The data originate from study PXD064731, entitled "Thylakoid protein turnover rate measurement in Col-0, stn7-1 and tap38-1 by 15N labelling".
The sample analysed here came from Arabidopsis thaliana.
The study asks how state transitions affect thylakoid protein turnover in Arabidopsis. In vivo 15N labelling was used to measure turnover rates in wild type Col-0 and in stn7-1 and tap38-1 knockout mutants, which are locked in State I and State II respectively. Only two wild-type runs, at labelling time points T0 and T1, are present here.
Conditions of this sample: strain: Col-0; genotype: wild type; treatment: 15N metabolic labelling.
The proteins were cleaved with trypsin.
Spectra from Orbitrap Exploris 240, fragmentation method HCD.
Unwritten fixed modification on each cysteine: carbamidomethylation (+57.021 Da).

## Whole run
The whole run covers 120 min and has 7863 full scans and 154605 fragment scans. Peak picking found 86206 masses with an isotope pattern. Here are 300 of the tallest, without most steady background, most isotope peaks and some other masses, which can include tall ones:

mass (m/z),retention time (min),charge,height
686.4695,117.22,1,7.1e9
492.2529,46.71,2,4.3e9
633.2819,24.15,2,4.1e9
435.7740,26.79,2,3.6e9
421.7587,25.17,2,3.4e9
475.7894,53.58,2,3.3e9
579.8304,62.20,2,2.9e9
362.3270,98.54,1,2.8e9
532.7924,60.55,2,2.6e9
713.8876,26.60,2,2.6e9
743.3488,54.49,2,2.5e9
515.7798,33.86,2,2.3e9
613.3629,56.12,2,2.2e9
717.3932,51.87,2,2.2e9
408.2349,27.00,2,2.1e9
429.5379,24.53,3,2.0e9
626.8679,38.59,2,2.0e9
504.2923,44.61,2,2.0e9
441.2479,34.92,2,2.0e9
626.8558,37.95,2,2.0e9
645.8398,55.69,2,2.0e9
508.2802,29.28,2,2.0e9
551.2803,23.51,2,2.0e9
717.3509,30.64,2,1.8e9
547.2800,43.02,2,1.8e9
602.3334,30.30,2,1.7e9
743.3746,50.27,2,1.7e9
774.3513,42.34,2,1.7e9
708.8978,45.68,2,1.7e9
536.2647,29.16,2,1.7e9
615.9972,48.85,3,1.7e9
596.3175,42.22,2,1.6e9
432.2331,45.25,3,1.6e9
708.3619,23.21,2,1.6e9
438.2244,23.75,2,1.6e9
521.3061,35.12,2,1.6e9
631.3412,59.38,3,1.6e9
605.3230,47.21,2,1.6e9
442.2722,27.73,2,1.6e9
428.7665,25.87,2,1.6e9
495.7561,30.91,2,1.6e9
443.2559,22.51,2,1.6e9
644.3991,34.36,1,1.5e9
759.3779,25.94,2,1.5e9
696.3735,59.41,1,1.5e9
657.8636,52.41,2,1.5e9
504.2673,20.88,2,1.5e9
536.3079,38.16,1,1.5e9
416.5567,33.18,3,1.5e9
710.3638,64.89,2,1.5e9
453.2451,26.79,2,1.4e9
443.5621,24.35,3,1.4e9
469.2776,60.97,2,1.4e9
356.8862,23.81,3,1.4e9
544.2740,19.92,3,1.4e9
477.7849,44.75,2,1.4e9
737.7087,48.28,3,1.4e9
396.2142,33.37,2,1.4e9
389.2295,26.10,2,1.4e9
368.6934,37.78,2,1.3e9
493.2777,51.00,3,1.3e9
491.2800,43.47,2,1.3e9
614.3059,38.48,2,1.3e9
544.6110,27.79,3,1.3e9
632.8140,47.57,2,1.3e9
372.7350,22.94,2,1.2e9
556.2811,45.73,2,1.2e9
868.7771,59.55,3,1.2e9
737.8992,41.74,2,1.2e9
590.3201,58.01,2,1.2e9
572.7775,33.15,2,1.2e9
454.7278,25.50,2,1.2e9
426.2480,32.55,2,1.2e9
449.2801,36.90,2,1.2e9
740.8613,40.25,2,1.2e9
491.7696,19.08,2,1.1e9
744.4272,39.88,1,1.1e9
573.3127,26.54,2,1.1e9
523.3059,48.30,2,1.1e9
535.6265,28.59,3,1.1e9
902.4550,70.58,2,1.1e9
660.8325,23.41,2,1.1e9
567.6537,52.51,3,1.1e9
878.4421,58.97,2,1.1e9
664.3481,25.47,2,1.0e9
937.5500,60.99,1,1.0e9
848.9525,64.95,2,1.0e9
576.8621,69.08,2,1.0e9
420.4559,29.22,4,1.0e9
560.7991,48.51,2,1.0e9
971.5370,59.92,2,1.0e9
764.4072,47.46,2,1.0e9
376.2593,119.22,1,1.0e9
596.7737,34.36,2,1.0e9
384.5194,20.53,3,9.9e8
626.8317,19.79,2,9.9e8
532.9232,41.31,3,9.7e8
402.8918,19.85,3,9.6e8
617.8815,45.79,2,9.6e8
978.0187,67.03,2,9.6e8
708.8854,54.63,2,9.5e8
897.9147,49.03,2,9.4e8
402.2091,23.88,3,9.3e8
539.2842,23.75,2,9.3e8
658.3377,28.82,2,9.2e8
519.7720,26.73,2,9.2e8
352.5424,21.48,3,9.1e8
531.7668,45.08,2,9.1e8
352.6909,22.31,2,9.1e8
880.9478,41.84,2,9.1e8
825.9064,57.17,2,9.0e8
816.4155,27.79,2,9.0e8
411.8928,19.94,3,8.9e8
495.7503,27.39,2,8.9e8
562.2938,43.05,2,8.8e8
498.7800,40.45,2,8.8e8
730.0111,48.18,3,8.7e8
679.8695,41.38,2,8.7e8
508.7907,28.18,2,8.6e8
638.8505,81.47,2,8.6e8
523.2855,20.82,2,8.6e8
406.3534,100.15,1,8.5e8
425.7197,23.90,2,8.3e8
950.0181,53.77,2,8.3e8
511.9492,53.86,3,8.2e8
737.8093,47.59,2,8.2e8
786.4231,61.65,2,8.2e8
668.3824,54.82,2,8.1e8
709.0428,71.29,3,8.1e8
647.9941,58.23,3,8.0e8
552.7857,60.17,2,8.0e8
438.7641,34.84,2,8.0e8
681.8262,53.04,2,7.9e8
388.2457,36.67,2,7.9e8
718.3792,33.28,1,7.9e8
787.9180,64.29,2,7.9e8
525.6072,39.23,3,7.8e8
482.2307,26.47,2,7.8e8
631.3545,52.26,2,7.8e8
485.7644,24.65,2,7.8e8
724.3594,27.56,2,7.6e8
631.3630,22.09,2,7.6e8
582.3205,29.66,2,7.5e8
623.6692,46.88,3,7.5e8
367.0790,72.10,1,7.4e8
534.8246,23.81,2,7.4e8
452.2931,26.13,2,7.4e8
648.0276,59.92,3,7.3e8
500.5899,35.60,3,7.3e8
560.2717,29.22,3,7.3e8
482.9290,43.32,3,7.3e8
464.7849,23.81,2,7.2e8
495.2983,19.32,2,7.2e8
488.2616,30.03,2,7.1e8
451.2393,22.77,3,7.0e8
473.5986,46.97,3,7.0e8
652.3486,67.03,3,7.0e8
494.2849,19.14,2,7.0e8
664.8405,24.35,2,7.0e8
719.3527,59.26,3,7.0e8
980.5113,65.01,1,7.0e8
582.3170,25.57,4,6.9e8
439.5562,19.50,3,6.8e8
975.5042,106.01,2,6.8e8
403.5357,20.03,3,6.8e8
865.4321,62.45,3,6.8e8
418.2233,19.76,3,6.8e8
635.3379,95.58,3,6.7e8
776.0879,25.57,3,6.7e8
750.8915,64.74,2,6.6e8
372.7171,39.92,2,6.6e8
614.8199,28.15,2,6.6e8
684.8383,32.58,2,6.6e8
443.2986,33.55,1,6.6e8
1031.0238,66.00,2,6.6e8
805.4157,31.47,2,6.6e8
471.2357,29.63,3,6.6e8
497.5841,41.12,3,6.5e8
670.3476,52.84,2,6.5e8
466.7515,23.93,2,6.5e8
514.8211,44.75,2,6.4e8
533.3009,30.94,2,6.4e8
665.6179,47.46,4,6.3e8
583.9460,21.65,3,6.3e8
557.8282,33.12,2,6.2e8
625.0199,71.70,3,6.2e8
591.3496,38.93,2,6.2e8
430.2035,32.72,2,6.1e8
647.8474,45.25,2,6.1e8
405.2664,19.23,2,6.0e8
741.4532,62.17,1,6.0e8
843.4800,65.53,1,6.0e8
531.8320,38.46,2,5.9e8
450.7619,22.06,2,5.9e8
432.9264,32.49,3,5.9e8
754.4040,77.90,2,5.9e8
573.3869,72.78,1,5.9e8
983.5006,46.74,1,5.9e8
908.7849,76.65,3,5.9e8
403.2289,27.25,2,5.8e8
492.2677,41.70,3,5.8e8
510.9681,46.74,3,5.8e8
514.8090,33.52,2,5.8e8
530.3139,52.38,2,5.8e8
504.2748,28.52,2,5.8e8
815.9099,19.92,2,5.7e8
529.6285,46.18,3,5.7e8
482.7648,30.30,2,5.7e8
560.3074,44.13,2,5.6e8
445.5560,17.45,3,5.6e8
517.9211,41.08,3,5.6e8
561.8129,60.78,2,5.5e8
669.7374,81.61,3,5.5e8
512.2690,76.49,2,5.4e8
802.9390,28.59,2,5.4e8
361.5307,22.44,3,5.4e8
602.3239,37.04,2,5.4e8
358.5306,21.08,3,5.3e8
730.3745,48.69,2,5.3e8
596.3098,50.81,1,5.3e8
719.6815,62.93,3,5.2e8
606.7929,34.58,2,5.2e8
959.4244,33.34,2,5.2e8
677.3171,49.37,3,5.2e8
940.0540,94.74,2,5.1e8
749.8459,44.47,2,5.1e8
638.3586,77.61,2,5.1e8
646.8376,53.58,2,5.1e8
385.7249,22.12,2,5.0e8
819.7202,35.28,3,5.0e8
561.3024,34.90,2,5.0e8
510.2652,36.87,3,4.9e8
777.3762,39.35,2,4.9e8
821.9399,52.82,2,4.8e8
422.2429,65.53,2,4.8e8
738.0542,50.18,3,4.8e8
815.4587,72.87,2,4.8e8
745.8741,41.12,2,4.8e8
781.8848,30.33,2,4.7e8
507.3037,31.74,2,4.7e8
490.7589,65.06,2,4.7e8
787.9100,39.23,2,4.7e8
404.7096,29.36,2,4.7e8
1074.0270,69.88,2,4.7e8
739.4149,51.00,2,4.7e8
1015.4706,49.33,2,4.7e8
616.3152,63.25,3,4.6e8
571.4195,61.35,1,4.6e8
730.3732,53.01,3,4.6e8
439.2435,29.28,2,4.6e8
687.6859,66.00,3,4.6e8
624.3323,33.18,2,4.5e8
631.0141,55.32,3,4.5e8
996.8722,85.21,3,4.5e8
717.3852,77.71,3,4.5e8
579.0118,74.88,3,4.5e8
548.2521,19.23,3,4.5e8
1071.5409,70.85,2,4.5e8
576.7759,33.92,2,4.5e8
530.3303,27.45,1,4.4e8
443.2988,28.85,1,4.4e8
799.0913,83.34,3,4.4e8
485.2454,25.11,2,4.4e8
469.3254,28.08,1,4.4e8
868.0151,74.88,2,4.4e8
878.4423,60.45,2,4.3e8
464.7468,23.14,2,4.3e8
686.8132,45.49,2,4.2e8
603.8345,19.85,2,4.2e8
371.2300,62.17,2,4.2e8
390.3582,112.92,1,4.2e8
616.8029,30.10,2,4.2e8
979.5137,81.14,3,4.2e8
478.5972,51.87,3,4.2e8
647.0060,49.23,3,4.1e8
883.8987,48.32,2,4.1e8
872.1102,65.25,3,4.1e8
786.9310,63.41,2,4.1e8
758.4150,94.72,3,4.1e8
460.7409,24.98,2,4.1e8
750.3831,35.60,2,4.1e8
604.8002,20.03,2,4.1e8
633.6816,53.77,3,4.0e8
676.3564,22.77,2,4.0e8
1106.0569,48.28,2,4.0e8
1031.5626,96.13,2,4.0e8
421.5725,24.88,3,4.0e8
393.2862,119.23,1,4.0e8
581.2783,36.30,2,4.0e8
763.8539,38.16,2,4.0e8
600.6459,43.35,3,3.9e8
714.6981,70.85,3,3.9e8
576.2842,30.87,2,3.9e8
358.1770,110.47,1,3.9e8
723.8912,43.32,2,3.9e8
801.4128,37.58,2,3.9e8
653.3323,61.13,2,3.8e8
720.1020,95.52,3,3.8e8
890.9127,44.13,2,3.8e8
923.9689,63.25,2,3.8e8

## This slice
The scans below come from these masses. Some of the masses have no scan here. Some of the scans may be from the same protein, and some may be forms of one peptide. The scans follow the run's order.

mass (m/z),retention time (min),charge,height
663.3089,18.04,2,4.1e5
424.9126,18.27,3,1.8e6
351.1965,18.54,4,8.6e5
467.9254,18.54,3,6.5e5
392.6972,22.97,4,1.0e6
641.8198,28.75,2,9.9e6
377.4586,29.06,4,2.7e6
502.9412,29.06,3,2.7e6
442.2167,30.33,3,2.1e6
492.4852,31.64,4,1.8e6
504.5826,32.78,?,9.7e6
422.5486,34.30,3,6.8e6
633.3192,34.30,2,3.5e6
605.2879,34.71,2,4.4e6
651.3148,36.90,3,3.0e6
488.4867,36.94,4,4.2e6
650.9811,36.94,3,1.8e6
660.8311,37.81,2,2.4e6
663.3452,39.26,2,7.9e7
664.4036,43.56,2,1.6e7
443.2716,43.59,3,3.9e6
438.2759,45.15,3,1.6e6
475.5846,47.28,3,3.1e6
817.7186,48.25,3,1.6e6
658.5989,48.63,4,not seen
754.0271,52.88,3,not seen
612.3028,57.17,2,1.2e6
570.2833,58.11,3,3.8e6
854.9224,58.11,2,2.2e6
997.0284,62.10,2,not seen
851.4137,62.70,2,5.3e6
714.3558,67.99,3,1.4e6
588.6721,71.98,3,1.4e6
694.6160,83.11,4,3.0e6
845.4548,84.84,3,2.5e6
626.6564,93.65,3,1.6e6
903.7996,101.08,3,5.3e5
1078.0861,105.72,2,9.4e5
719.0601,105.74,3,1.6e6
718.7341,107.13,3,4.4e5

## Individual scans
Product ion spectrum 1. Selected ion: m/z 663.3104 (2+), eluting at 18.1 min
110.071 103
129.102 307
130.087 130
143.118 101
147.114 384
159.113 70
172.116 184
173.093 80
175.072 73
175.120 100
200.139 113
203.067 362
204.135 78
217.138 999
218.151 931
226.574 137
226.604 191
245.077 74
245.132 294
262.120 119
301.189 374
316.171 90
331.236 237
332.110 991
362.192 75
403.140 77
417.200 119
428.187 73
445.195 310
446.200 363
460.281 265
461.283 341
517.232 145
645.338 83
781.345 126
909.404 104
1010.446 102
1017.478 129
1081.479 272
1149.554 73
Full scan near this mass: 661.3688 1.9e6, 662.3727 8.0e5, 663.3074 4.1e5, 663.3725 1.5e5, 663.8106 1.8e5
Top candidate: MIATQEEM[+15.9949]SAAK
Certainty: confident
From: NADH dehydrogenase [ubiquinone] 1 beta subcomplex subunit 7 (At2g02050, Q9SKC9)
Annotated peaks: {"y1": 147.114, "y2": 218.151, "y7": 781.345, "y8": 909.404, "y9": 1010.446, "y10": 1081.479, "b2": 245.132, "b3": 316.171, "y1-H2O": 129.102, "y1-NH3": 130.087, "y2-H2O": 200.139, "y8-H2O^2": 446.200, "a2": 217.138, "int(AT)": 173.093}

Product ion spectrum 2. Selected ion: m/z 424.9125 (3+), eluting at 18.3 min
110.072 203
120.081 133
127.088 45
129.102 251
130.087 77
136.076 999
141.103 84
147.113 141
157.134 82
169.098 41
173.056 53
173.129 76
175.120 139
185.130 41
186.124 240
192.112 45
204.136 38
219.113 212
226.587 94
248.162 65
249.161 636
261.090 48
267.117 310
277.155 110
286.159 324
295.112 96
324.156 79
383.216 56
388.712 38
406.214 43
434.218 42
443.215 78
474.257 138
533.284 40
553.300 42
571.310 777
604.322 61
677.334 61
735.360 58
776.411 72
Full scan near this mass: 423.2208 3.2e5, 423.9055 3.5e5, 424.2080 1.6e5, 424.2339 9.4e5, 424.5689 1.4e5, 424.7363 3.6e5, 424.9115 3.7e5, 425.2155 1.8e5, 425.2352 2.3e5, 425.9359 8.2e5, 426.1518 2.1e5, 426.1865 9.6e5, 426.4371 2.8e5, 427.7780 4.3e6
Top candidate: NVALVGHLQHGK
Certainty: likely
From: 110 kDa U5 small nuclear ribonucleoprotein component CLO (CLO, Q9LNC5) (or a close relative), if the peptide is right
Annotated peaks: {"y1": 147.113, "y2": 204.136, "y7": 776.411, "y7^2": 388.712, "y1-H2O": 129.102, "y1-NH3": 130.087, "a2": 186.124, "imm(H)": 110.072}

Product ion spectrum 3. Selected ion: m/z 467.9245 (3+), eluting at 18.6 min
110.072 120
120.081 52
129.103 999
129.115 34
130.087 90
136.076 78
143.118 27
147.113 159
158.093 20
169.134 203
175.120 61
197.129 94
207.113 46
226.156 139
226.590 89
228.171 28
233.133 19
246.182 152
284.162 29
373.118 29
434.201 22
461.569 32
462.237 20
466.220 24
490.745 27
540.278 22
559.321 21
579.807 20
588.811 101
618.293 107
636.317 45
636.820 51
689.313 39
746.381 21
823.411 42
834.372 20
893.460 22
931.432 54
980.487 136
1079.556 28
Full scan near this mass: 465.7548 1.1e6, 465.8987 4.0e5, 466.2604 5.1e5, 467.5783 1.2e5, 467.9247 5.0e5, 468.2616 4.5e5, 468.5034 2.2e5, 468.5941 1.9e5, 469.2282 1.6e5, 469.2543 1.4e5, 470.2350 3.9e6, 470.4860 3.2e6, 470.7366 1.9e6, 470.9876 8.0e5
Top candidate: PKPVSFKPCDVK
Certainty: confident
From: Probable methyltransferase PMT14 (At4g18030, Q94EJ6)
Annotated peaks: {"y1": 147.113, "y2": 246.182, "y5": 618.293, "y6": 746.381, "y7": 893.460, "y8": 980.487, "y8^2": 490.745, "y9": 1079.556, "y9^2": 540.278, "y10^2": 588.811, "b2": 226.156, "y1-H2O": 129.103, "y1-NH3": 130.087, "y2-H2O": 228.171, "y10-H2O^2": 579.807, "int(PVS)": 284.162, "int(PCD)": 373.118, "int(PVSFK)": 559.321, "imm(F)": 120.081}

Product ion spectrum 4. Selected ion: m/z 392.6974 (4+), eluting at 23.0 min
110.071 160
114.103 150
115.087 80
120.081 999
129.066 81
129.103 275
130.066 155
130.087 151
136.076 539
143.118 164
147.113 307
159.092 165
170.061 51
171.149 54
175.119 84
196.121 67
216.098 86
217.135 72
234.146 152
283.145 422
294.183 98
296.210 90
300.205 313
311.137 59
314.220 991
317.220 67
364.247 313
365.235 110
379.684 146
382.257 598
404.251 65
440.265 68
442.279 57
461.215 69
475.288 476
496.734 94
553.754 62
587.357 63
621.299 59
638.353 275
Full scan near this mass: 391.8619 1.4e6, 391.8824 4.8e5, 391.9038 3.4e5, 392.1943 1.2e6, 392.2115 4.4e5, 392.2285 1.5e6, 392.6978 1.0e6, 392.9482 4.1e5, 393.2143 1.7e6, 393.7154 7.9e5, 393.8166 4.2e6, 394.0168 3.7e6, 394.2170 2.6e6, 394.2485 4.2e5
Top candidate: SRDYVHYANAPFK
Certainty: confident
From: Probable methyltransferase PMT14 (At4g18030, Q94EJ6)
Annotated peaks: {"y1": 147.113, "y2": 294.183, "y3^2": 196.121, "b5": 621.299, "b6^2": 379.684, "b7^2": 461.215, "b8^2": 496.734, "b9^2": 553.754, "y1-H2O": 129.103, "y1-NH3": 130.087, "imm(H)": 110.071, "imm(F)": 120.081, "imm(Y)": 136.076}

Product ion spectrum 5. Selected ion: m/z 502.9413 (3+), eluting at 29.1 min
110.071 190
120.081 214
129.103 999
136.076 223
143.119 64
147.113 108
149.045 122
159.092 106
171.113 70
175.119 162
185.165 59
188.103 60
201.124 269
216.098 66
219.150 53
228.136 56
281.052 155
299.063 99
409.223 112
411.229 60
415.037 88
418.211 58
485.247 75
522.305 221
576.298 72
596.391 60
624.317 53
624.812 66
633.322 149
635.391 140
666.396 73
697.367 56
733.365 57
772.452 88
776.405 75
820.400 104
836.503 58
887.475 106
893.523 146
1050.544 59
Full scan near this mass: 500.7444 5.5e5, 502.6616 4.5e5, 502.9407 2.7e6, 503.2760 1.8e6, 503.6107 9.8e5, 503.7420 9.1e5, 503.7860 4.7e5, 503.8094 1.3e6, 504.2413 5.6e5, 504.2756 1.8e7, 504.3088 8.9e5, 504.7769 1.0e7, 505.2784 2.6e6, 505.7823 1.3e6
Top candidate: LKNTYDHLLFSR
Certainty: confident
From: 15-cis-phytoene desaturase, chloroplastic/chromoplastic (PDS, Q07356)
Annotated peaks: {"y1": 175.119, "y3": 409.223, "y4": 522.305, "y5": 635.391, "y6": 772.452, "y7": 887.475, "y8": 1050.544, "y9^2": 576.298, "y10^2": 633.322, "y11^2": 697.367, "y10-H2O^2": 624.317, "y10-NH3^2": 624.812, "imm(H)": 110.071, "imm(F)": 120.081, "imm(Y)": 136.076}

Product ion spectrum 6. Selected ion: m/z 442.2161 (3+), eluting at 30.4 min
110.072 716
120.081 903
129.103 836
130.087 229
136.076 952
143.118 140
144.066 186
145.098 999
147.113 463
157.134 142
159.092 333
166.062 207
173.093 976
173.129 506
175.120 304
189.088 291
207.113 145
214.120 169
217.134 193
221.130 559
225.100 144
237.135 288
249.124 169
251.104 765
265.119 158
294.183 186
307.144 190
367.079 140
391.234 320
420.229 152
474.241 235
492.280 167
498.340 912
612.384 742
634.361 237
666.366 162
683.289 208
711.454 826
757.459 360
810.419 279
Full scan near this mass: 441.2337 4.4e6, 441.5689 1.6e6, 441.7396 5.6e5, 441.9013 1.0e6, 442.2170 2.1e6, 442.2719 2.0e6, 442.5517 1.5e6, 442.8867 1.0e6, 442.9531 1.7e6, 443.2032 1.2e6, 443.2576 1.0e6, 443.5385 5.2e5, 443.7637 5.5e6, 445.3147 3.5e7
Top candidate: DYVHYANAPFK
Certainty: confident
From: Probable methyltransferase PMT14 (At4g18030, Q94EJ6)
Annotated peaks: {"y1": 147.113, "y2": 294.183, "y3": 391.234, "y7": 810.419, "y8^2": 474.241, "y1-H2O": 129.103, "y1-NH3": 130.087, "a2": 251.104, "imm(H)": 110.072, "imm(F)": 120.081, "imm(Y)": 136.076}

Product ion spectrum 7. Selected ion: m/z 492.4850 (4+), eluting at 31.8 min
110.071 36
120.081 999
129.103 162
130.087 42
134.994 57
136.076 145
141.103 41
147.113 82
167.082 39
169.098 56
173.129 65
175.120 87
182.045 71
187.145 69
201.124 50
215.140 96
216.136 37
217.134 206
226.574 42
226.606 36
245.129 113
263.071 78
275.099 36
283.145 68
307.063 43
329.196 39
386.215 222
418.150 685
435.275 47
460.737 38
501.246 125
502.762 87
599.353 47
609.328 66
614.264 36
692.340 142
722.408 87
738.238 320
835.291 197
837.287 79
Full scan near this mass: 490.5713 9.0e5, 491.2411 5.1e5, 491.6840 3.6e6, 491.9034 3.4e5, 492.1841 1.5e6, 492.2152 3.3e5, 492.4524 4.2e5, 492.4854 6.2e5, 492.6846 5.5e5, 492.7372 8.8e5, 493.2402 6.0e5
Top candidate: EHSM[+15.9949]IFAMPSKPGEFSR
Certainty: likely
Alternative assignments: EHSMIFAM[+15.9949]PSKPGEFSR (unlikely)
The peaks do not settle the modification site.
From: 15-cis-phytoene desaturase, chloroplastic/chromoplastic (PDS, Q07356)
Annotated peaks for the first candidate: {"y1": 175.120, "y6": 692.340, "y9^2": 502.762, "b5": 614.264, "imm(H)": 110.071, "imm(F)": 120.081}

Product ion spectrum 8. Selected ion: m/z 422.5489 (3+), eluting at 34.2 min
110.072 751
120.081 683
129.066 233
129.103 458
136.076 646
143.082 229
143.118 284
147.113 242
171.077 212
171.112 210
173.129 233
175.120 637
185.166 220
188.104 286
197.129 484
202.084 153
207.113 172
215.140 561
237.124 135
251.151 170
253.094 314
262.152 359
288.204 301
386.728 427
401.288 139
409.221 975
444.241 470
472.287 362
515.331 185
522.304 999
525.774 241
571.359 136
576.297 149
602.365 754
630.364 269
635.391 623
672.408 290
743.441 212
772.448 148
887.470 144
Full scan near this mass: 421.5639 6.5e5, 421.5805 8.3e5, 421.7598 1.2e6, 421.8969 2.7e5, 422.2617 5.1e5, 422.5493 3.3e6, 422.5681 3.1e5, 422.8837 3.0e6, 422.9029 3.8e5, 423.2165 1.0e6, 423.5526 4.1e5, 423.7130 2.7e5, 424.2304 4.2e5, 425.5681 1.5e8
Compared with scan 5, this peptide measures about 241.18 Da lighter. Recurring here: that scan's y1, y3, y4, y5, y6, y7 and y9^2.
Top candidate: NTYDHLLFSR
Certainty: confident
From: 15-cis-phytoene desaturase, chloroplastic/chromoplastic (PDS, Q07356)
Annotated peaks: {"y1": 175.120, "y2": 262.152, "y3": 409.221, "y4": 522.304, "y5": 635.391, "y6": 772.448, "y6^2": 386.728, "y7": 887.470, "y7^2": 444.241, "y8^2": 525.774, "y9^2": 576.297, "a2": 188.104, "int(HL)": 251.151, "int(DH)": 253.094, "imm(H)": 110.072, "imm(F)": 120.081, "imm(Y)": 136.076}

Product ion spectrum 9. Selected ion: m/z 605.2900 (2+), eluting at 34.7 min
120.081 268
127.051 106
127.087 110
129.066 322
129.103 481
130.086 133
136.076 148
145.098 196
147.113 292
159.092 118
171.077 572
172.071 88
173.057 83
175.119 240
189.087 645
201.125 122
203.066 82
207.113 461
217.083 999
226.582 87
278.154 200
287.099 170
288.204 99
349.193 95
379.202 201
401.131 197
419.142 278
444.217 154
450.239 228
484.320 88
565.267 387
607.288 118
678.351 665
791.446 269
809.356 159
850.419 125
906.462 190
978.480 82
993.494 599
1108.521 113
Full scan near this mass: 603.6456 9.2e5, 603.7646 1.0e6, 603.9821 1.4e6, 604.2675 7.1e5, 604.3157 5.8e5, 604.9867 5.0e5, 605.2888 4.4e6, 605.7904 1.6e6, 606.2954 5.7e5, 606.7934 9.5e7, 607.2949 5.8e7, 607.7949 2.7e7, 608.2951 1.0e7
Top candidate: TDSDIIDATMK
Certainty: confident
From: 15-cis-phytoene desaturase, chloroplastic/chromoplastic (PDS, Q07356)
Annotated peaks: {"y1": 147.113, "y2": 278.154, "y3": 379.202, "y4": 450.239, "y5": 565.267, "y6": 678.351, "y8": 906.462, "y9": 993.494, "y10": 1108.521, "b2": 217.083, "b4": 419.142, "y1-H2O": 129.103, "y1-NH3": 130.086, "b4-H2O": 401.131, "a2": 189.087, "int(DS)": 203.066}

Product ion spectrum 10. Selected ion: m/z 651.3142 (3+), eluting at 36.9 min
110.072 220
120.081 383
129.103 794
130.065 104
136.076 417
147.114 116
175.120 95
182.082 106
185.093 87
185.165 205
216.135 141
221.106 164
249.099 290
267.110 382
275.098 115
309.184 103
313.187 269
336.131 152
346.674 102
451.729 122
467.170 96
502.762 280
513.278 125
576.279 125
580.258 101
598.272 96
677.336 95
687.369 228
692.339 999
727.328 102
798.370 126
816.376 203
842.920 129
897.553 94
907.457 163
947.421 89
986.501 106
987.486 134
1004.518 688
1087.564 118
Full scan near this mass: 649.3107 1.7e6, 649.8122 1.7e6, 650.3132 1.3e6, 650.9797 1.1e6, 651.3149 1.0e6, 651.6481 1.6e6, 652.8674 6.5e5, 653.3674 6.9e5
Top candidate: EHSMIFAMPSKPGEFSR isolated at M+1
Certainty: probable
From: 15-cis-phytoene desaturase, chloroplastic/chromoplastic (PDS, Q07356)
Annotated peaks: {"y1": 175.120, "y6": 692.339, "y6^2": 346.674, "y8": 907.457, "y9": 1004.518, "y9^2": 502.762, "y12^2": 677.336, "y15^2": 842.920, "b2": 267.110, "b5": 598.272, "b7": 816.376, "b8": 947.421, "y9-H2O": 986.501, "y9-NH3": 987.486, "b2-H2O": 249.099, "b3-H2O": 336.131, "b4-H2O": 467.170, "b5-H2O": 580.258, "b6-H2O": 727.328, "b7-H2O": 798.370, "int(PS)": 185.093, "int(SK)": 216.135, "int(PSK)": 313.187, "imm(H)": 110.072, "imm(F)": 120.081}

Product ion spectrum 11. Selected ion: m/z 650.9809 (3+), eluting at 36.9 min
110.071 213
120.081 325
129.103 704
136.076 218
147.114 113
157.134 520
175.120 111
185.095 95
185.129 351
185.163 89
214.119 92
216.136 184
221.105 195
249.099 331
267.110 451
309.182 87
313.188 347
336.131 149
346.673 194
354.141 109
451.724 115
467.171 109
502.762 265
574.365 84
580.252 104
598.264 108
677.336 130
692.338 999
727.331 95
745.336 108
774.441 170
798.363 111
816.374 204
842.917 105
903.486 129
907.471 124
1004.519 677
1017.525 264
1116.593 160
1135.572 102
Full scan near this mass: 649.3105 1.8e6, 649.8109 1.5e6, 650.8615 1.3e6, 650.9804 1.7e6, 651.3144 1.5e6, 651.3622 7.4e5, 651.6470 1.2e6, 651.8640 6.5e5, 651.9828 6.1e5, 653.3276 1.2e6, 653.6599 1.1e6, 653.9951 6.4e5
Top candidate: EHSMIFAMPSKPGEFSR
Certainty: confident
From: 15-cis-phytoene desaturase, chloroplastic/chromoplastic (PDS, Q07356)
Annotated peaks: {"y1": 175.120, "y6": 692.338, "y6^2": 346.673, "y8": 907.471, "y9": 1004.519, "y9^2": 502.762, "y12^2": 677.336, "y15^2": 842.917, "b2": 267.110, "b3": 354.141, "b5": 598.264, "b6": 745.336, "b7": 816.374, "b2-H2O": 249.099, "b3-H2O": 336.131, "b4-H2O": 467.171, "b5-H2O": 580.252, "b6-H2O": 727.331, "b7-H2O": 798.363, "int(PS)": 185.095, "int(SK)": 216.136, "int(PSK)": 313.188, "imm(H)": 110.071, "imm(F)": 120.081}

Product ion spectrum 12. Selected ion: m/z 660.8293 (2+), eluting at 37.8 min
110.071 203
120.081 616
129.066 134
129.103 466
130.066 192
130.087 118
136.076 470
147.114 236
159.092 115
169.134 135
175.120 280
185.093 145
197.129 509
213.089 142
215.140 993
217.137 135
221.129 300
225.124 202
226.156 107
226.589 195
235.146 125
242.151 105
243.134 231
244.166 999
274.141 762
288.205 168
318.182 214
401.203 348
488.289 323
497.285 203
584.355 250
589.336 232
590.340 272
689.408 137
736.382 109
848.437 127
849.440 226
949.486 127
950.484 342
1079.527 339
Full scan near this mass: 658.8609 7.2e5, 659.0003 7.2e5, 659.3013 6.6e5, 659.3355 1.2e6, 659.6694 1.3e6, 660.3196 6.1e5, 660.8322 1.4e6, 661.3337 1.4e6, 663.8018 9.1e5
Top candidate: EIETCVTPFPK
Certainty: confident
From: Probable methyltransferase PMT14 (At4g18030, Q94EJ6)
Annotated peaks: {"y1": 147.114, "y2": 244.166, "y4": 488.289, "y5": 589.336, "y7": 848.437, "y8": 949.486, "b2": 243.134, "y1-H2O": 129.103, "y1-NH3": 130.087, "y2-H2O": 226.156, "b2-H2O": 225.124, "a2": 215.140, "imm(F)": 120.081}

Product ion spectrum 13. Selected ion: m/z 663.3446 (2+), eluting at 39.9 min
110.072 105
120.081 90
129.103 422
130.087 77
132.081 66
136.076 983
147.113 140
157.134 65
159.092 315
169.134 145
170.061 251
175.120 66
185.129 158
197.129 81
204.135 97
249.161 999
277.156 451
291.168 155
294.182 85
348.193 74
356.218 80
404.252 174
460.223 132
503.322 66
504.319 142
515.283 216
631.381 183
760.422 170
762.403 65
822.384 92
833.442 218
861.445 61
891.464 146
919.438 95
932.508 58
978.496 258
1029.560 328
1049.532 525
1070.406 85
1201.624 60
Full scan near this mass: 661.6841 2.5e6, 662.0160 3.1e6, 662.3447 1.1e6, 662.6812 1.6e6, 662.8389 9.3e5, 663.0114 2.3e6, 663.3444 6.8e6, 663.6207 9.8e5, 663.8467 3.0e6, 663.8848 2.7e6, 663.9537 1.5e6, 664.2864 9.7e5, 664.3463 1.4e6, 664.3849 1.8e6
Top candidate: YLASMEGAVLSGK
Certainty: confident
From: 15-cis-phytoene desaturase, chloroplastic/chromoplastic (PDS, Q07356)
Annotated peaks: {"y1": 147.113, "y2": 204.135, "y3": 291.168, "y4": 404.252, "y5": 503.322, "y7": 631.381, "y8": 760.422, "y9": 891.464, "y10": 978.496, "y11": 1049.532, "b2": 277.156, "b3": 348.193, "y1-H2O": 129.103, "y1-NH3": 130.087, "a2": 249.161, "int(LA-CO)": 157.134, "int(LA)": 185.129, "imm(Y)": 136.076}

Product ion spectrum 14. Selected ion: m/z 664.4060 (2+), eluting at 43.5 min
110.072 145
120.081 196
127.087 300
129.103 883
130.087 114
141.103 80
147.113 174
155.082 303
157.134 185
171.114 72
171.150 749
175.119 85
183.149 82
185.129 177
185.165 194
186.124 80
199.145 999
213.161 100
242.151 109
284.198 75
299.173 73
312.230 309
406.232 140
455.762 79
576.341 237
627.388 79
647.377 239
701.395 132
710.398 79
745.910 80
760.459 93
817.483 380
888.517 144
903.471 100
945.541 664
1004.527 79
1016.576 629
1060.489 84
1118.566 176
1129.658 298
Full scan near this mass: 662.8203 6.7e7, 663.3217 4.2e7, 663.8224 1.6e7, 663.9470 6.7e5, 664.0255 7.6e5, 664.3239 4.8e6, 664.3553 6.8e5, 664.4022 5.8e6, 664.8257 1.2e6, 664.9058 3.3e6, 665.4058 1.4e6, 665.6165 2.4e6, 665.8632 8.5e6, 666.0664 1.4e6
Top candidate: VVIAGAGLAGLSTAK
Certainty: confident
From: 15-cis-phytoene desaturase, chloroplastic/chromoplastic (PDS, Q07356)
Annotated peaks: {"y1": 147.113, "y4": 406.232, "y6": 576.341, "y7": 647.377, "y8": 760.459, "y9": 817.483, "y10": 888.517, "y11": 945.541, "y12": 1016.576, "y13": 1129.658, "b2": 199.145, "b3": 312.230, "y1-H2O": 129.103, "y1-NH3": 130.087, "a2": 171.150, "int(IA-CO)": 157.134, "int(GL)": 171.114, "int(IA)": 185.129, "int(VI-CO)": 185.165, "int(VI)": 213.161, "int(IAG)": 242.151, "int(VIA)": 284.198, "int(GAGL)": 299.173}

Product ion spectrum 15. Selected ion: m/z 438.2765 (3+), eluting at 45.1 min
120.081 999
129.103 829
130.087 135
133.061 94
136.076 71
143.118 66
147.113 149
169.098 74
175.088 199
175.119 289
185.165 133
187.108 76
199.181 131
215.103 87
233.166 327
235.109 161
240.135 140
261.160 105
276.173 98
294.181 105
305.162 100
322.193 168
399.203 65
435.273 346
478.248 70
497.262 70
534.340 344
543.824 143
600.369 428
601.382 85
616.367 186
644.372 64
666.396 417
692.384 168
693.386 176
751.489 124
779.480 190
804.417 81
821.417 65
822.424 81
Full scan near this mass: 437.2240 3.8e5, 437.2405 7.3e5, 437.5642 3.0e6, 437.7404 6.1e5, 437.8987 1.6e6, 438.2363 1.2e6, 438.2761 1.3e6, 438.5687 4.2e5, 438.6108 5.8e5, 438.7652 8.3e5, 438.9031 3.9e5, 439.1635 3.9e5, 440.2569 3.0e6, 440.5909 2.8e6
Top candidate: ILRPEGIVIFR
Certainty: confident
From: Probable methyltransferase PMT14 (At4g18030, Q94EJ6)
Annotated peaks: {"y1": 175.119, "y2": 322.193, "y3": 435.273, "y4": 534.340, "y9^2": 543.824, "y10^2": 600.369, "b6": 666.396, "b7": 779.480, "y2-NH3": 305.162, "a2": 199.181, "a7": 751.489, "int(IF-CO)": 233.166, "int(IF)": 261.160, "imm(F)": 120.081}

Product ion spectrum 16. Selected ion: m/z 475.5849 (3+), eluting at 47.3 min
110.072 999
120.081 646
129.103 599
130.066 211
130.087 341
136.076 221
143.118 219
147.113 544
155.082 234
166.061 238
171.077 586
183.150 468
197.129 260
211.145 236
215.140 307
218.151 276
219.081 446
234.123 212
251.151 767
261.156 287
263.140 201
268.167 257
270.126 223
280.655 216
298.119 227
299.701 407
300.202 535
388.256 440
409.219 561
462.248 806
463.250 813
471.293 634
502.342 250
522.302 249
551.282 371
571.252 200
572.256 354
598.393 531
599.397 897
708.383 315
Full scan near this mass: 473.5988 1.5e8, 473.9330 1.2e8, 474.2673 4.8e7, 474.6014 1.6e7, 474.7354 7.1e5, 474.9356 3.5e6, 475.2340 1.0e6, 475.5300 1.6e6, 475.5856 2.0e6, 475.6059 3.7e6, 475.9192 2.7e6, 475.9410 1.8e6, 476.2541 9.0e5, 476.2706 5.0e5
Top candidate: DMCAHLLIPLNK
Certainty: probable
From: NADH dehydrogenase [ubiquinone] 1 beta subcomplex subunit 7 (At2g02050, Q9SKC9)
Annotated peaks: {"y1": 147.113, "y2": 261.156, "y4": 471.293, "y1-H2O": 129.103, "y1-NH3": 130.087, "a2": 219.081, "imm(H)": 110.072}

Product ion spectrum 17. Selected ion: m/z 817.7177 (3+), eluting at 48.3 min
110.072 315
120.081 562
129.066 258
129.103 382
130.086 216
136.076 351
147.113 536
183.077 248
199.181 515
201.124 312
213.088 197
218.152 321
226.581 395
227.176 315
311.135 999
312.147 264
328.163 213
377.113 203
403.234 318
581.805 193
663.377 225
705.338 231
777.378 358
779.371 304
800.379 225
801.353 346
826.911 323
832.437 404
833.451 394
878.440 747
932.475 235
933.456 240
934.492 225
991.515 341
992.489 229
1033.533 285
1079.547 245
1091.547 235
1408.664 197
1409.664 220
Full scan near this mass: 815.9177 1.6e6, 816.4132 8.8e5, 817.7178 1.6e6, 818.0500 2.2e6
Top candidate: [-17.0265]-QAQCTDIVTDLDFEPHHNTVK
Certainty: possible
From: Probable methyltransferase PMT14 (At4g18030, Q94EJ6), if the peptide is right
Annotated peaks: {"y1": 147.113, "y7": 832.437, "b2": 183.077, "b3": 311.135, "y1-H2O": 129.103, "y1-NH3": 130.086, "y9-NH3": 1091.547, "int(CTD)": 377.113, "imm(H)": 110.072, "imm(F)": 120.081}

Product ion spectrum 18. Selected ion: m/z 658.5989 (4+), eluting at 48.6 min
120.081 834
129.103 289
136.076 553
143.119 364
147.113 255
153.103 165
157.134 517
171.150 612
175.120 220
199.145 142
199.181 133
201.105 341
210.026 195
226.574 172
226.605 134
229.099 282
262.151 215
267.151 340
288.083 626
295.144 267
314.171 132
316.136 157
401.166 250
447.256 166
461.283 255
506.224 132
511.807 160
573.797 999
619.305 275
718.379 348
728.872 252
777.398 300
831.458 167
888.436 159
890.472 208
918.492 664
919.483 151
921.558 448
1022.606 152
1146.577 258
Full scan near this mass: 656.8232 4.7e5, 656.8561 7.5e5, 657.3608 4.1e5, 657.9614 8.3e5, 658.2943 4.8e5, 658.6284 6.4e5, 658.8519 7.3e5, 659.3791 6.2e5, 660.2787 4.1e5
Top candidate: VDEQERNISIKAVPMSLVLEDSR isolated at M+3
Certainty: possible
Alternative assignments: VDEQERN[+0.9840]ISIKAVPMSLVLEDSR isolated at M+2 (possible); VDEQ[+0.9840]ERNISIKAVPMSLVLEDSR isolated at M+2 (unlikely)
Either deamidation, or the instrument picked a heavier isotope.
From: 110 kDa U5 small nuclear ribonucleoprotein component CLO (CLO, Q9LNC5) (or a close relative)
Annotated peaks for the first candidate: {"y1": 175.120, "y2": 262.151, "y4": 506.224, "y5": 619.305, "y6": 718.379, "y7": 831.458, "y8": 918.492, "y10": 1146.577, "y10^2": 573.797, "int(PMS)": 316.136}

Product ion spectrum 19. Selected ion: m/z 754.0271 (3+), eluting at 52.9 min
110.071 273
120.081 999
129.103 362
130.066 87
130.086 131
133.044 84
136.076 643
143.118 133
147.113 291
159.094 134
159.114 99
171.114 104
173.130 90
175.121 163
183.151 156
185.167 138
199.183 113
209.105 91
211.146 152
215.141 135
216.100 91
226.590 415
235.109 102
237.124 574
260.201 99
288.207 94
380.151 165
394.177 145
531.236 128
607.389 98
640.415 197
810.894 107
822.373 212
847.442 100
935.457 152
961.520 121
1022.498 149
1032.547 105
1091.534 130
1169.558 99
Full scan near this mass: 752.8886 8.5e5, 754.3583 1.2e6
Top candidate: TYDFIHASGVFSLYQHSCK
Certainty: probable
From: Probable methyltransferase PMT14 (At4g18030, Q94EJ6)
Annotated peaks: {"y1": 147.113, "y3": 394.177, "y4": 531.236, "y6": 822.373, "y7": 935.457, "y8": 1022.498, "y9": 1169.558, "y14^2": 810.894, "b3": 380.151, "b10": 1091.534, "y1-H2O": 129.103, "y1-NH3": 130.086, "a2": 237.124, "int(HA)": 209.105, "int(ASG)": 216.100, "int(FS)": 235.109, "imm(H)": 110.071, "imm(F)": 120.081, "imm(C(cam))": 133.044, "imm(Y)": 136.076}

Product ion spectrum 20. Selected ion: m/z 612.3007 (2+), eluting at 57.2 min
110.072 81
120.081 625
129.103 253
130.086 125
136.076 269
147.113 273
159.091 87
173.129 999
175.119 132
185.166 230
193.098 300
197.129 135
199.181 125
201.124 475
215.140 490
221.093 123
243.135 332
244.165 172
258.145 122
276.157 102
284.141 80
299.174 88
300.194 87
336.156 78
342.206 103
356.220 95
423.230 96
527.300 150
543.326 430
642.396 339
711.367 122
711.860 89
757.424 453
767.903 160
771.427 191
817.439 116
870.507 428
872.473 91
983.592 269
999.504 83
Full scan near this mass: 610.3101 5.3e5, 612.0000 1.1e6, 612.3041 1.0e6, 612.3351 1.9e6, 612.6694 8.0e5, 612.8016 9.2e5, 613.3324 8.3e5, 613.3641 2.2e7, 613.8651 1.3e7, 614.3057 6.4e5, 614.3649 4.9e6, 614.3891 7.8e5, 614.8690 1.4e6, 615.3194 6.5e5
Top candidate: GYMTPFPWPK
Certainty: confident
From: Probable methyltransferase PMT14 (At4g18030, Q94EJ6)
Annotated peaks: {"y1": 147.113, "y2": 244.165, "y4": 527.300, "y6": 771.427, "y7": 872.473, "b2": 221.093, "y1-H2O": 129.103, "y1-NH3": 130.086, "a2": 193.098, "imm(F)": 120.081, "imm(Y)": 136.076, "imm(W)": 159.091}

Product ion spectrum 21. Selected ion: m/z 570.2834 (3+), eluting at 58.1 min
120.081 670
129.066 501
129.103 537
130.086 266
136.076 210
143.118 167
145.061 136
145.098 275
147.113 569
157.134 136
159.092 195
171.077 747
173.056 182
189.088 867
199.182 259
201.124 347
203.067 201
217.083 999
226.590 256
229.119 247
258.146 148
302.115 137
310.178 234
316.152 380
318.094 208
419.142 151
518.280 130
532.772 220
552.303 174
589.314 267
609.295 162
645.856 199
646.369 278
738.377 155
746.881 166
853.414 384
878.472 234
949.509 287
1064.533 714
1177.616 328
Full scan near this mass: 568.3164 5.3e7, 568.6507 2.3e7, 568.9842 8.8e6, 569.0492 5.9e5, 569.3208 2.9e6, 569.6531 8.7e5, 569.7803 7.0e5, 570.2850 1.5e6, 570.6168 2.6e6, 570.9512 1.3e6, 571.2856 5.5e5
Compared with scan 9, the neutral mass is about 499.26 Da heavier. Recurring here: scan 9's b2, b4 and y1. Shifted by that mass: scan 9's y3 to 878.472 (y7 here), y4 to 949.509 (y8 here), y5 to 1064.533 (y9 here), y6 to 1177.616 (y10 here).
Top candidate: TDSDIIDATMKELEK
Certainty: confident
From: 15-cis-phytoene desaturase, chloroplastic/chromoplastic (PDS, Q07356)
Annotated peaks: {"y1": 147.113, "y4": 518.280, "y5": 646.369, "y7": 878.472, "y8": 949.509, "y9": 1064.533, "y9^2": 532.772, "y10": 1177.616, "y10^2": 589.314, "y11^2": 645.856, "y13^2": 746.881, "b2": 217.083, "b4": 419.142, "y1-H2O": 129.103, "y1-NH3": 130.086, "y2-H2O": 258.146, "y13-NH3^2": 738.377, "a2": 189.088, "int(DI-CO)": 201.124, "int(DS)": 203.067, "int(DI)": 229.119, "int(SDI)": 316.152, "int(DSD)": 318.094}

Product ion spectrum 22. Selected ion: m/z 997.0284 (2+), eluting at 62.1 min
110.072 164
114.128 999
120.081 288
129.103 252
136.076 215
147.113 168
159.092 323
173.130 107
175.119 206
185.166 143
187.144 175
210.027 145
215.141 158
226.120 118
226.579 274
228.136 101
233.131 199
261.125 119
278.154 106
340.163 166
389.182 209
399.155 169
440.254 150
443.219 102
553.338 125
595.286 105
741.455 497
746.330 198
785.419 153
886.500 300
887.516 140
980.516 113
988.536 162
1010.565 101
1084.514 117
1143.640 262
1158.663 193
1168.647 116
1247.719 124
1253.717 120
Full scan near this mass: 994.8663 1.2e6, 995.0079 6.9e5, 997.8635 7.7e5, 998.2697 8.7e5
Top candidate: NPQYSFLGSLPTQLQATK
Certainty: possible
From: Lipoxygenase 6, chloroplastic (LOX6, Q9CAG3), if the peptide is right
Annotated peaks: {"y1": 147.113, "y8": 886.500, "y11": 1143.640, "b3": 340.163, "y1-H2O": 129.103, "imm(F)": 120.081, "imm(Y)": 136.076}

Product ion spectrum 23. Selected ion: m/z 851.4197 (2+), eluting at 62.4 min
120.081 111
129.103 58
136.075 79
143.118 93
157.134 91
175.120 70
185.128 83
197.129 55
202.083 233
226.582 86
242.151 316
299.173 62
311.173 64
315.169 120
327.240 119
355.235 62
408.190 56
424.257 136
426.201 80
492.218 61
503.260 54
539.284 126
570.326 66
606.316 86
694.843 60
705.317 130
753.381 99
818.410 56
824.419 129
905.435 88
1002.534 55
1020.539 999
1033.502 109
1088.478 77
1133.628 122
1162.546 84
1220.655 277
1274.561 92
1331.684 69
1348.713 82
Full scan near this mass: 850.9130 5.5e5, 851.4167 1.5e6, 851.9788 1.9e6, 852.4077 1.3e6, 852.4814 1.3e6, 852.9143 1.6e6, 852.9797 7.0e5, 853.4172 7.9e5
Top candidate: SNLLSVYADMSLTCK
Certainty: probable
From: 15-cis-phytoene desaturase, chloroplastic/chromoplastic (PDS, Q07356)
Annotated peaks: {"y3": 408.190, "y9": 1088.478, "y11": 1274.561, "b2": 202.083, "b3": 315.169, "y1-H2O": 129.103, "y4-H2O": 503.260, "imm(Y)": 136.075}

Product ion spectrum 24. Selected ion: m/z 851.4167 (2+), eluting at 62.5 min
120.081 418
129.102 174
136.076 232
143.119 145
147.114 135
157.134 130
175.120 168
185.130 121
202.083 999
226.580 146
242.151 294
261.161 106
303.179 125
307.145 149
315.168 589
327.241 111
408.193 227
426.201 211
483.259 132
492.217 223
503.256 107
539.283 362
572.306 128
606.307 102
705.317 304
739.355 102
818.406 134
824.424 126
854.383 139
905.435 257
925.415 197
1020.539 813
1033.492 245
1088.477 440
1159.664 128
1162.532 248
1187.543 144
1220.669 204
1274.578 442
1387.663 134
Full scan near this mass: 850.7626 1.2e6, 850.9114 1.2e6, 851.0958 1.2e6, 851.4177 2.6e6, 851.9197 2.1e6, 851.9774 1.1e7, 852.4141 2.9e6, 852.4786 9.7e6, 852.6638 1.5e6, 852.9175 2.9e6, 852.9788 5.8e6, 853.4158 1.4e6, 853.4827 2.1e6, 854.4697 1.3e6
Same precursor as scan 23 and at about the same time. The peaks in common include that scan's b2, b3, y3, y9 and y11.
Top candidate: SNLLSVYADMSLTCK
Certainty: confident
From: 15-cis-phytoene desaturase, chloroplastic/chromoplastic (PDS, Q07356)
Annotated peaks: {"y1": 147.114, "y2": 307.145, "y3": 408.193, "y6": 739.355, "y7": 854.383, "y8": 925.415, "y9": 1088.477, "y10": 1187.543, "y11": 1274.578, "y12": 1387.663, "b2": 202.083, "b3": 315.168, "y1-H2O": 129.102, "imm(Y)": 136.076}

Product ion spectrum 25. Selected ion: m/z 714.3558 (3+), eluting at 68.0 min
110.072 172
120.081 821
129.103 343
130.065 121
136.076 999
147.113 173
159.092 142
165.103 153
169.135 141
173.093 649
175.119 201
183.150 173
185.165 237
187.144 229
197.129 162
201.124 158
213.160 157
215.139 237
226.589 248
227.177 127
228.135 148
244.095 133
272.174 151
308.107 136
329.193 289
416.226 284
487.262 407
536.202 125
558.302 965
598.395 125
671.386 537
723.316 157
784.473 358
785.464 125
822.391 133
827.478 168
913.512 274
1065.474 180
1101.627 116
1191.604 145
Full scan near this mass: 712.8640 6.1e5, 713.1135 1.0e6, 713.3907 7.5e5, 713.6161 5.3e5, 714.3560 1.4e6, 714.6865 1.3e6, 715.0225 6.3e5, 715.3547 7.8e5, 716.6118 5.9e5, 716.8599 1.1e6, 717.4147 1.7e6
Top candidate: FCSQSIVQDYELLAASGPR
Certainty: confident
From: 15-cis-phytoene desaturase, chloroplastic/chromoplastic (PDS, Q07356)
Annotated peaks: {"y1": 175.119, "y2": 272.174, "y3": 329.193, "y3^2": 165.103, "y4": 416.226, "y5": 487.262, "y6": 558.302, "y7": 671.386, "y8": 784.473, "y9": 913.512, "y11": 1191.604, "b2": 308.107, "b6": 723.316, "b7": 822.391, "b9": 1065.474, "int(IV-CO)": 185.165, "int(SI)": 201.124, "int(IV)": 213.160, "int(LL)": 227.177, "int(VQ)": 228.135, "int(QD)": 244.095, "int(QDYE)": 536.202, "imm(F)": 120.081, "imm(Y)": 136.076}

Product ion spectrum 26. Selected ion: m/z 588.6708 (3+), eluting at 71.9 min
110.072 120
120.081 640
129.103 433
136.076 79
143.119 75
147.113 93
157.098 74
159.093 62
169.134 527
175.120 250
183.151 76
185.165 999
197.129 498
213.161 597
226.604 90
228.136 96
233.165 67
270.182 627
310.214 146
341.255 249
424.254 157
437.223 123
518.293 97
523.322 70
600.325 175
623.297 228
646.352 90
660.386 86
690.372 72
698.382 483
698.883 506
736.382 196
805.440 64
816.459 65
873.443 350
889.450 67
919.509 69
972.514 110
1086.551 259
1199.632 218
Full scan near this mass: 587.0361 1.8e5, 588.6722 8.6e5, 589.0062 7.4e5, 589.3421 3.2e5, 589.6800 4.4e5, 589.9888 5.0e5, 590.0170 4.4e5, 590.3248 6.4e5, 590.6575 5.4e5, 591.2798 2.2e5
Top candidate: LVGVPVINVHIWFDR
Certainty: confident
From: 15-cis-phytoene desaturase, chloroplastic/chromoplastic (PDS, Q07356)
Annotated peaks: {"y1": 175.120, "y3": 437.223, "y4": 623.297, "y5": 736.382, "y6": 873.443, "y7": 972.514, "y8": 1086.551, "y9": 1199.632, "y9^2": 600.325, "y11^2": 698.382, "b2": 213.161, "b3": 270.182, "a2": 185.165, "int(VG-CO)": 129.103, "int(VG)": 157.098, "int(VP-CO)": 169.134, "int(VP)": 197.129, "int(IN)": 228.136, "int(PVI)": 310.214, "int(PVINVH)": 660.386, "imm(H)": 110.072, "imm(F)": 120.081, "imm(W)": 159.093, "y11^2 13C": 698.883}

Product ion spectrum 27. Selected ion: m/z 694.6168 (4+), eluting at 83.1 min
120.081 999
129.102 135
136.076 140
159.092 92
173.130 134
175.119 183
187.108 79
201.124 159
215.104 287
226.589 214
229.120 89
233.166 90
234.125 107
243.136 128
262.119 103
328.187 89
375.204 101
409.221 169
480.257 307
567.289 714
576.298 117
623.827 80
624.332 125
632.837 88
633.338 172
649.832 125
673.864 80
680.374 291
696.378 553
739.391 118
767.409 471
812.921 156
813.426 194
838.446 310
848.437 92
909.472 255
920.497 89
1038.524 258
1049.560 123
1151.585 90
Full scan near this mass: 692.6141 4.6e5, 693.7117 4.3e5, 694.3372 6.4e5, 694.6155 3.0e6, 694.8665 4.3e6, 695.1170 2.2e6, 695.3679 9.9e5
Top candidate: VDIPRPELENTVNFLEAASLSASFR
Certainty: confident
From: 15-cis-phytoene desaturase, chloroplastic/chromoplastic (PDS, Q07356)
Annotated peaks: {"y1": 175.119, "y3": 409.221, "y4": 480.257, "y5": 567.289, "y6": 680.374, "y7": 767.409, "y8": 838.446, "y9": 909.472, "y10": 1038.524, "y11": 1151.585, "y11^2": 576.298, "y12^2": 649.832, "b2": 215.104, "b3": 328.187, "b9": 1049.560, "b11^2": 632.837, "b13^2": 739.391, "b14^2": 812.921, "y7-H2O^2": 375.204, "b11-H2O^2": 623.827, "b12-NH3^2": 673.864, "a2": 187.108, "int(TV-CO)": 173.130, "int(TV)": 201.124, "int(DI)": 229.120, "int(NF-CO)": 234.125, "int(EL)": 243.136, "int(NF)": 262.119, "imm(F)": 120.081, "b14^2 13C": 813.426}

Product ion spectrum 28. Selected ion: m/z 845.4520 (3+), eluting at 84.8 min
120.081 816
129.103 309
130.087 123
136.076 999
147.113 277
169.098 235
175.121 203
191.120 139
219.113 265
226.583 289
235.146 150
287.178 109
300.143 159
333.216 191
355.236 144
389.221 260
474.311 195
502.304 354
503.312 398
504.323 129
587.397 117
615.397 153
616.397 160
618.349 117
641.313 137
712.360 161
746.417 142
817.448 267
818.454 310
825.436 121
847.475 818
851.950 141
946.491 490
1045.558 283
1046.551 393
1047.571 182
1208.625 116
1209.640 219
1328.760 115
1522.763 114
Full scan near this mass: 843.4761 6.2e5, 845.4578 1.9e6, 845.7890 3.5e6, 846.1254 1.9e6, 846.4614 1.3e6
Top candidate: FAIGLLPAMVGGQAYVEAQDGLSVK
Certainty: confident
From: 15-cis-phytoene desaturase, chloroplastic/chromoplastic (PDS, Q07356)
Annotated peaks: {"y1": 147.113, "y3": 333.216, "y6": 618.349, "y7": 746.417, "y8": 817.448, "y9": 946.491, "y10": 1045.558, "y11": 1208.625, "b2": 219.113, "b4": 389.221, "b5": 502.304, "b6": 615.397, "y1-H2O": 129.103, "y1-NH3": 130.087, "a2": 191.120, "a5": 474.311, "a6": 587.397, "int(PA)": 169.098, "int(AIGL)": 355.236, "imm(F)": 120.081, "imm(Y)": 136.076}

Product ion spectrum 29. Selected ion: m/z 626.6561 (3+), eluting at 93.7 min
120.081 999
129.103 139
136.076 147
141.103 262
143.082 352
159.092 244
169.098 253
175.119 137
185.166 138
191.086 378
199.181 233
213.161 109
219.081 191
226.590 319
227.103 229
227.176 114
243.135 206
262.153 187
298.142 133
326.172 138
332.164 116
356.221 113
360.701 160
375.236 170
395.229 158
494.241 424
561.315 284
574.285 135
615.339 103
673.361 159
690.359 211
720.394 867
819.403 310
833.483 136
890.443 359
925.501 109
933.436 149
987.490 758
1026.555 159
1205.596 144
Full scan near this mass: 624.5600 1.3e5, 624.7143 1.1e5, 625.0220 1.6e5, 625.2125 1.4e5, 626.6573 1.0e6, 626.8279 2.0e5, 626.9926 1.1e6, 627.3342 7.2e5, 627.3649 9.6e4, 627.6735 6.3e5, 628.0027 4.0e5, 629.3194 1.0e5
Top candidate: SMLELVFAPAEEWISR
Certainty: confident
From: 15-cis-phytoene desaturase, chloroplastic/chromoplastic (PDS, Q07356)
Annotated peaks: {"y1": 175.119, "y2": 262.153, "y3": 375.236, "y4": 561.315, "y5": 690.359, "y6": 819.403, "y7": 890.443, "y8": 987.490, "y10": 1205.596, "b2": 219.081, "b3": 332.164, "b5": 574.285, "b6": 673.361, "a2": 191.086, "int(AP-CO)": 141.103, "int(AP)": 169.098, "int(LV-CO)": 185.166, "int(LV)": 213.161, "int(LE)": 243.135, "int(PAE)": 298.142, "int(LEL)": 356.221, "imm(F)": 120.081, "imm(W)": 159.092}
Apparently also in the isolation window: WAM[+15.9949]LGVAGMLLPEVFTK, charge 3, m/z 627.00; its peaks: y3 395.229, y6 720.394, y7 833.483, b9 933.436

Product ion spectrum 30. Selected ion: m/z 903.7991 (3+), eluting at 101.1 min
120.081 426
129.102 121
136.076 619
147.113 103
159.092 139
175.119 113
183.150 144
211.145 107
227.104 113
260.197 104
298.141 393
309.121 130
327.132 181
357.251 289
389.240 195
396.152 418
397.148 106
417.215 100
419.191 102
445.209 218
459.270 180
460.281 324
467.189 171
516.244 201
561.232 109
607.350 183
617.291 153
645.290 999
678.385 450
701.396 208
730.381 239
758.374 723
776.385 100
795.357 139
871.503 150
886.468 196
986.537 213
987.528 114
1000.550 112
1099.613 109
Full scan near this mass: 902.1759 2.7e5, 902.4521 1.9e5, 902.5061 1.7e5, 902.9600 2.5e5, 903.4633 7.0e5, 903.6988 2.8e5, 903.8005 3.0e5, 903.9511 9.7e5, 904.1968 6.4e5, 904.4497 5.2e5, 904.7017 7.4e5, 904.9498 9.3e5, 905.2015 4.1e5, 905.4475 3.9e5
Top candidate: FPGGGTMFPQGADAYIEELASVIPIK isolated at M+1
Certainty: possible
From: Probable methyltransferase PMT14 (At4g18030, Q94EJ6), if the peptide is right
Annotated peaks: {"y1": 147.113, "y2": 260.197, "y3": 357.251, "b8": 795.357, "y1-H2O": 129.102, "imm(F)": 120.081, "imm(Y)": 136.076}

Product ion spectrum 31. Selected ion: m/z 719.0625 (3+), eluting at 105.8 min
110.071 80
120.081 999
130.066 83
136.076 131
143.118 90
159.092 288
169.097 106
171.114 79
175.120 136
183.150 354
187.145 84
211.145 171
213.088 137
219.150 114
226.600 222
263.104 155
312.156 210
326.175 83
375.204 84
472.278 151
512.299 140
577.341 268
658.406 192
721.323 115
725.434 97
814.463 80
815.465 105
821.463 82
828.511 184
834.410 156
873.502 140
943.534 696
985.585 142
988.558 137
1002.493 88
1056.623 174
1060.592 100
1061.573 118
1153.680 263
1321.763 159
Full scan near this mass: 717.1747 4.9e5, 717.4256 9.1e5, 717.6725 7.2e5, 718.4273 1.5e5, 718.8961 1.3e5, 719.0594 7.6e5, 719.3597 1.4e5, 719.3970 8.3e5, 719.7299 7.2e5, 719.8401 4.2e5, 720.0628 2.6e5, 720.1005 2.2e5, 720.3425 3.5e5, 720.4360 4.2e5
Top candidate: FDFPDVLPAPLN[+0.9840]GIWAILR
Certainty: confident
From: 15-cis-phytoene desaturase, chloroplastic/chromoplastic (PDS, Q07356)
Annotated peaks: {"y1": 175.120, "y5": 658.406, "y7": 828.511, "y8": 943.534, "y8^2": 472.278, "y9": 1056.623, "y10": 1153.680, "y10^2": 577.341, "y12": 1321.763, "y16^2": 873.502, "b2": 263.104, "b6": 721.323, "b7": 834.410, "b9": 1002.493, "int(GI-CO)": 143.118, "int(PA)": 169.097, "int(GI)": 171.114, "int(LP-CO)": 183.150, "int(LP)": 211.145, "int(PD)": 213.088, "int(PDV)": 312.156, "int(PLN[+0.9840])": 326.175, "imm(F)": 120.081, "imm(W)": 159.092}

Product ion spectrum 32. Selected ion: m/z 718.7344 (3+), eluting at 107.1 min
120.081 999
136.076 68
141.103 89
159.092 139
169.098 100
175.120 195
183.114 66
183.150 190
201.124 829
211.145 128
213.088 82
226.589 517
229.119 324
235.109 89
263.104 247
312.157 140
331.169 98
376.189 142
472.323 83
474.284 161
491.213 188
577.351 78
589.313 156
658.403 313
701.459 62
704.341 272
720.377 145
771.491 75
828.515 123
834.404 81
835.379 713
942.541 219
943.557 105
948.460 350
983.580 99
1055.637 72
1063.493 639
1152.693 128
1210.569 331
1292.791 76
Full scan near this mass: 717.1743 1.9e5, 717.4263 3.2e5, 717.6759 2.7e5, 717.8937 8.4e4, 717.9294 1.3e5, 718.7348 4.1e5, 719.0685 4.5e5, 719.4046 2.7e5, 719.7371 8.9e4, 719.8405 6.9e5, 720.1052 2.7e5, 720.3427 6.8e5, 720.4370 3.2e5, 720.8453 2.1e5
Relative to scan 31, the neutral mass is about 0.98 Da lighter. Shared peaks include scan 31's b2, b7, y1, y5 and y7. Shifted by that mass: scan 31's y8 to 942.541, y9 to 1055.637, y10 to 1152.693.
Top candidate: FDFPDVLPAPLNGIWAILR
Certainty: confident
From: 15-cis-phytoene desaturase, chloroplastic/chromoplastic (PDS, Q07356)
Annotated peaks: {"y1": 175.120, "y4": 472.323, "y5": 658.403, "y6": 771.491, "y7": 828.515, "y8": 942.541, "y9": 1055.637, "y10": 1152.693, "b2": 263.104, "b7": 834.404, "a2": 235.109, "int(PDV)": 312.157, "imm(F)": 120.081, "imm(W)": 159.092}

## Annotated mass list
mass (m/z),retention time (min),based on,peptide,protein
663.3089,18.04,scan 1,MIATQEEM[+15.9949]SAAK,At2g02050
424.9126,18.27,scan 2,NVALVGHLQHGK (uncertain),"CLO (or a close relative), if the peptide is right"
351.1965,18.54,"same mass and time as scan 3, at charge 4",PKPVSFKPCDVK,At4g18030
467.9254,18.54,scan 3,PKPVSFKPCDVK,At4g18030
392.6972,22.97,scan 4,SRDYVHYANAPFK,At4g18030
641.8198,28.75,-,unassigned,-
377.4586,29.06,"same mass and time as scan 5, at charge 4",LKNTYDHLLFSR,PDS
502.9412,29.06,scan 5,LKNTYDHLLFSR,PDS
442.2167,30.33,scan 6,DYVHYANAPFK,At4g18030
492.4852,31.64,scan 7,EHSM[+15.9949]IFAMPSKPGEFSR (site uncertain),PDS
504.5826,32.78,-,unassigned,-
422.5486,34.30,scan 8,NTYDHLLFSR,PDS
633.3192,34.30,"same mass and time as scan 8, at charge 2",NTYDHLLFSR,PDS
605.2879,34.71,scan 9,TDSDIIDATMK,PDS
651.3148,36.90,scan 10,EHSMIFAMPSKPGEFSR isolated at M+1,PDS
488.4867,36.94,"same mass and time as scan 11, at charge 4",EHSMIFAMPSKPGEFSR,PDS
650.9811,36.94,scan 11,EHSMIFAMPSKPGEFSR,PDS
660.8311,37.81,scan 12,EIETCVTPFPK,At4g18030
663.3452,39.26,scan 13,YLASMEGAVLSGK,PDS
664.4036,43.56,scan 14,VVIAGAGLAGLSTAK,PDS
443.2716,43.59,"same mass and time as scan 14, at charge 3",VVIAGAGLAGLSTAK,PDS
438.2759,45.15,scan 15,ILRPEGIVIFR,At4g18030
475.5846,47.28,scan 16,DMCAHLLIPLNK,At2g02050
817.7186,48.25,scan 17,[-17.0265]-QAQCTDIVTDLDFEPHHNTVK (uncertain),"At4g18030, if the peptide is right"
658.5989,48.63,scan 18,VDEQERNISIKAVPMSLVLEDSR isolated at M+3 (uncertain),CLO (or a close relative)
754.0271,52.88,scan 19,TYDFIHASGVFSLYQHSCK,At4g18030
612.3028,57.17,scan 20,GYMTPFPWPK,At4g18030
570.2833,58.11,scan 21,TDSDIIDATMKELEK,PDS
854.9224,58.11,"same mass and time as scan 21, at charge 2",TDSDIIDATMKELEK,PDS
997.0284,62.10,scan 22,NPQYSFLGSLPTQLQATK (uncertain),"LOX6, if the peptide is right"
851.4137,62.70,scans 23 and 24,SNLLSVYADMSLTCK,PDS
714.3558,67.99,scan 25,FCSQSIVQDYELLAASGPR,PDS
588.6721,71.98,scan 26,LVGVPVINVHIWFDR,PDS
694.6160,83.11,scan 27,VDIPRPELENTVNFLEAASLSASFR,PDS
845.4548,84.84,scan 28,FAIGLLPAMVGGQAYVEAQDGLSVK,PDS
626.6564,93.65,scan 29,SMLELVFAPAEEWISR,PDS
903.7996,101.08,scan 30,FPGGGTMFPQGADAYIEELASVIPIK isolated at M+1 (only a guess),"At4g18030, if the peptide is right"
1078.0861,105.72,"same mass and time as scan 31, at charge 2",FDFPDVLPAPLN[+0.9840]GIWAILR,PDS
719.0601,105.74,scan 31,FDFPDVLPAPLN[+0.9840]GIWAILR,PDS
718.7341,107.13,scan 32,FDFPDVLPAPLNGIWAILR,PDS

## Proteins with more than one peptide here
- Scans 1 and 16: 2 peptides of NADH dehydrogenase [ubiquinone] 1 beta subcomplex subunit 7 (At2g02050, Q9SKC9). These scans cover residues 10-21 and 28-39 of its 103 residues.
- Scans 3, 4, 6, 12, 15, 19 and 20: 7 peptides of Probable methyltransferase PMT14 (At4g18030, Q94EJ6). These scans cover residues 80-91, 135-157, 385-395, 521-539 and 550-560 of its 621 residues. Scans 17 and 30 may belong here too.
- Scans 5, 7, 8, 9, 10, 11, 13, 14, 21, 23, 24, 25, 26, 27, 28, 29, 31 and 32: 14 peptides of 15-cis-phytoene desaturase, chloroplastic/chromoplastic (PDS, Q07356). These scans cover residues 60-84, 95-109, 173-208, 221-245, 386-400, 402-428, 436-466 and 525-556 of its 566 residues.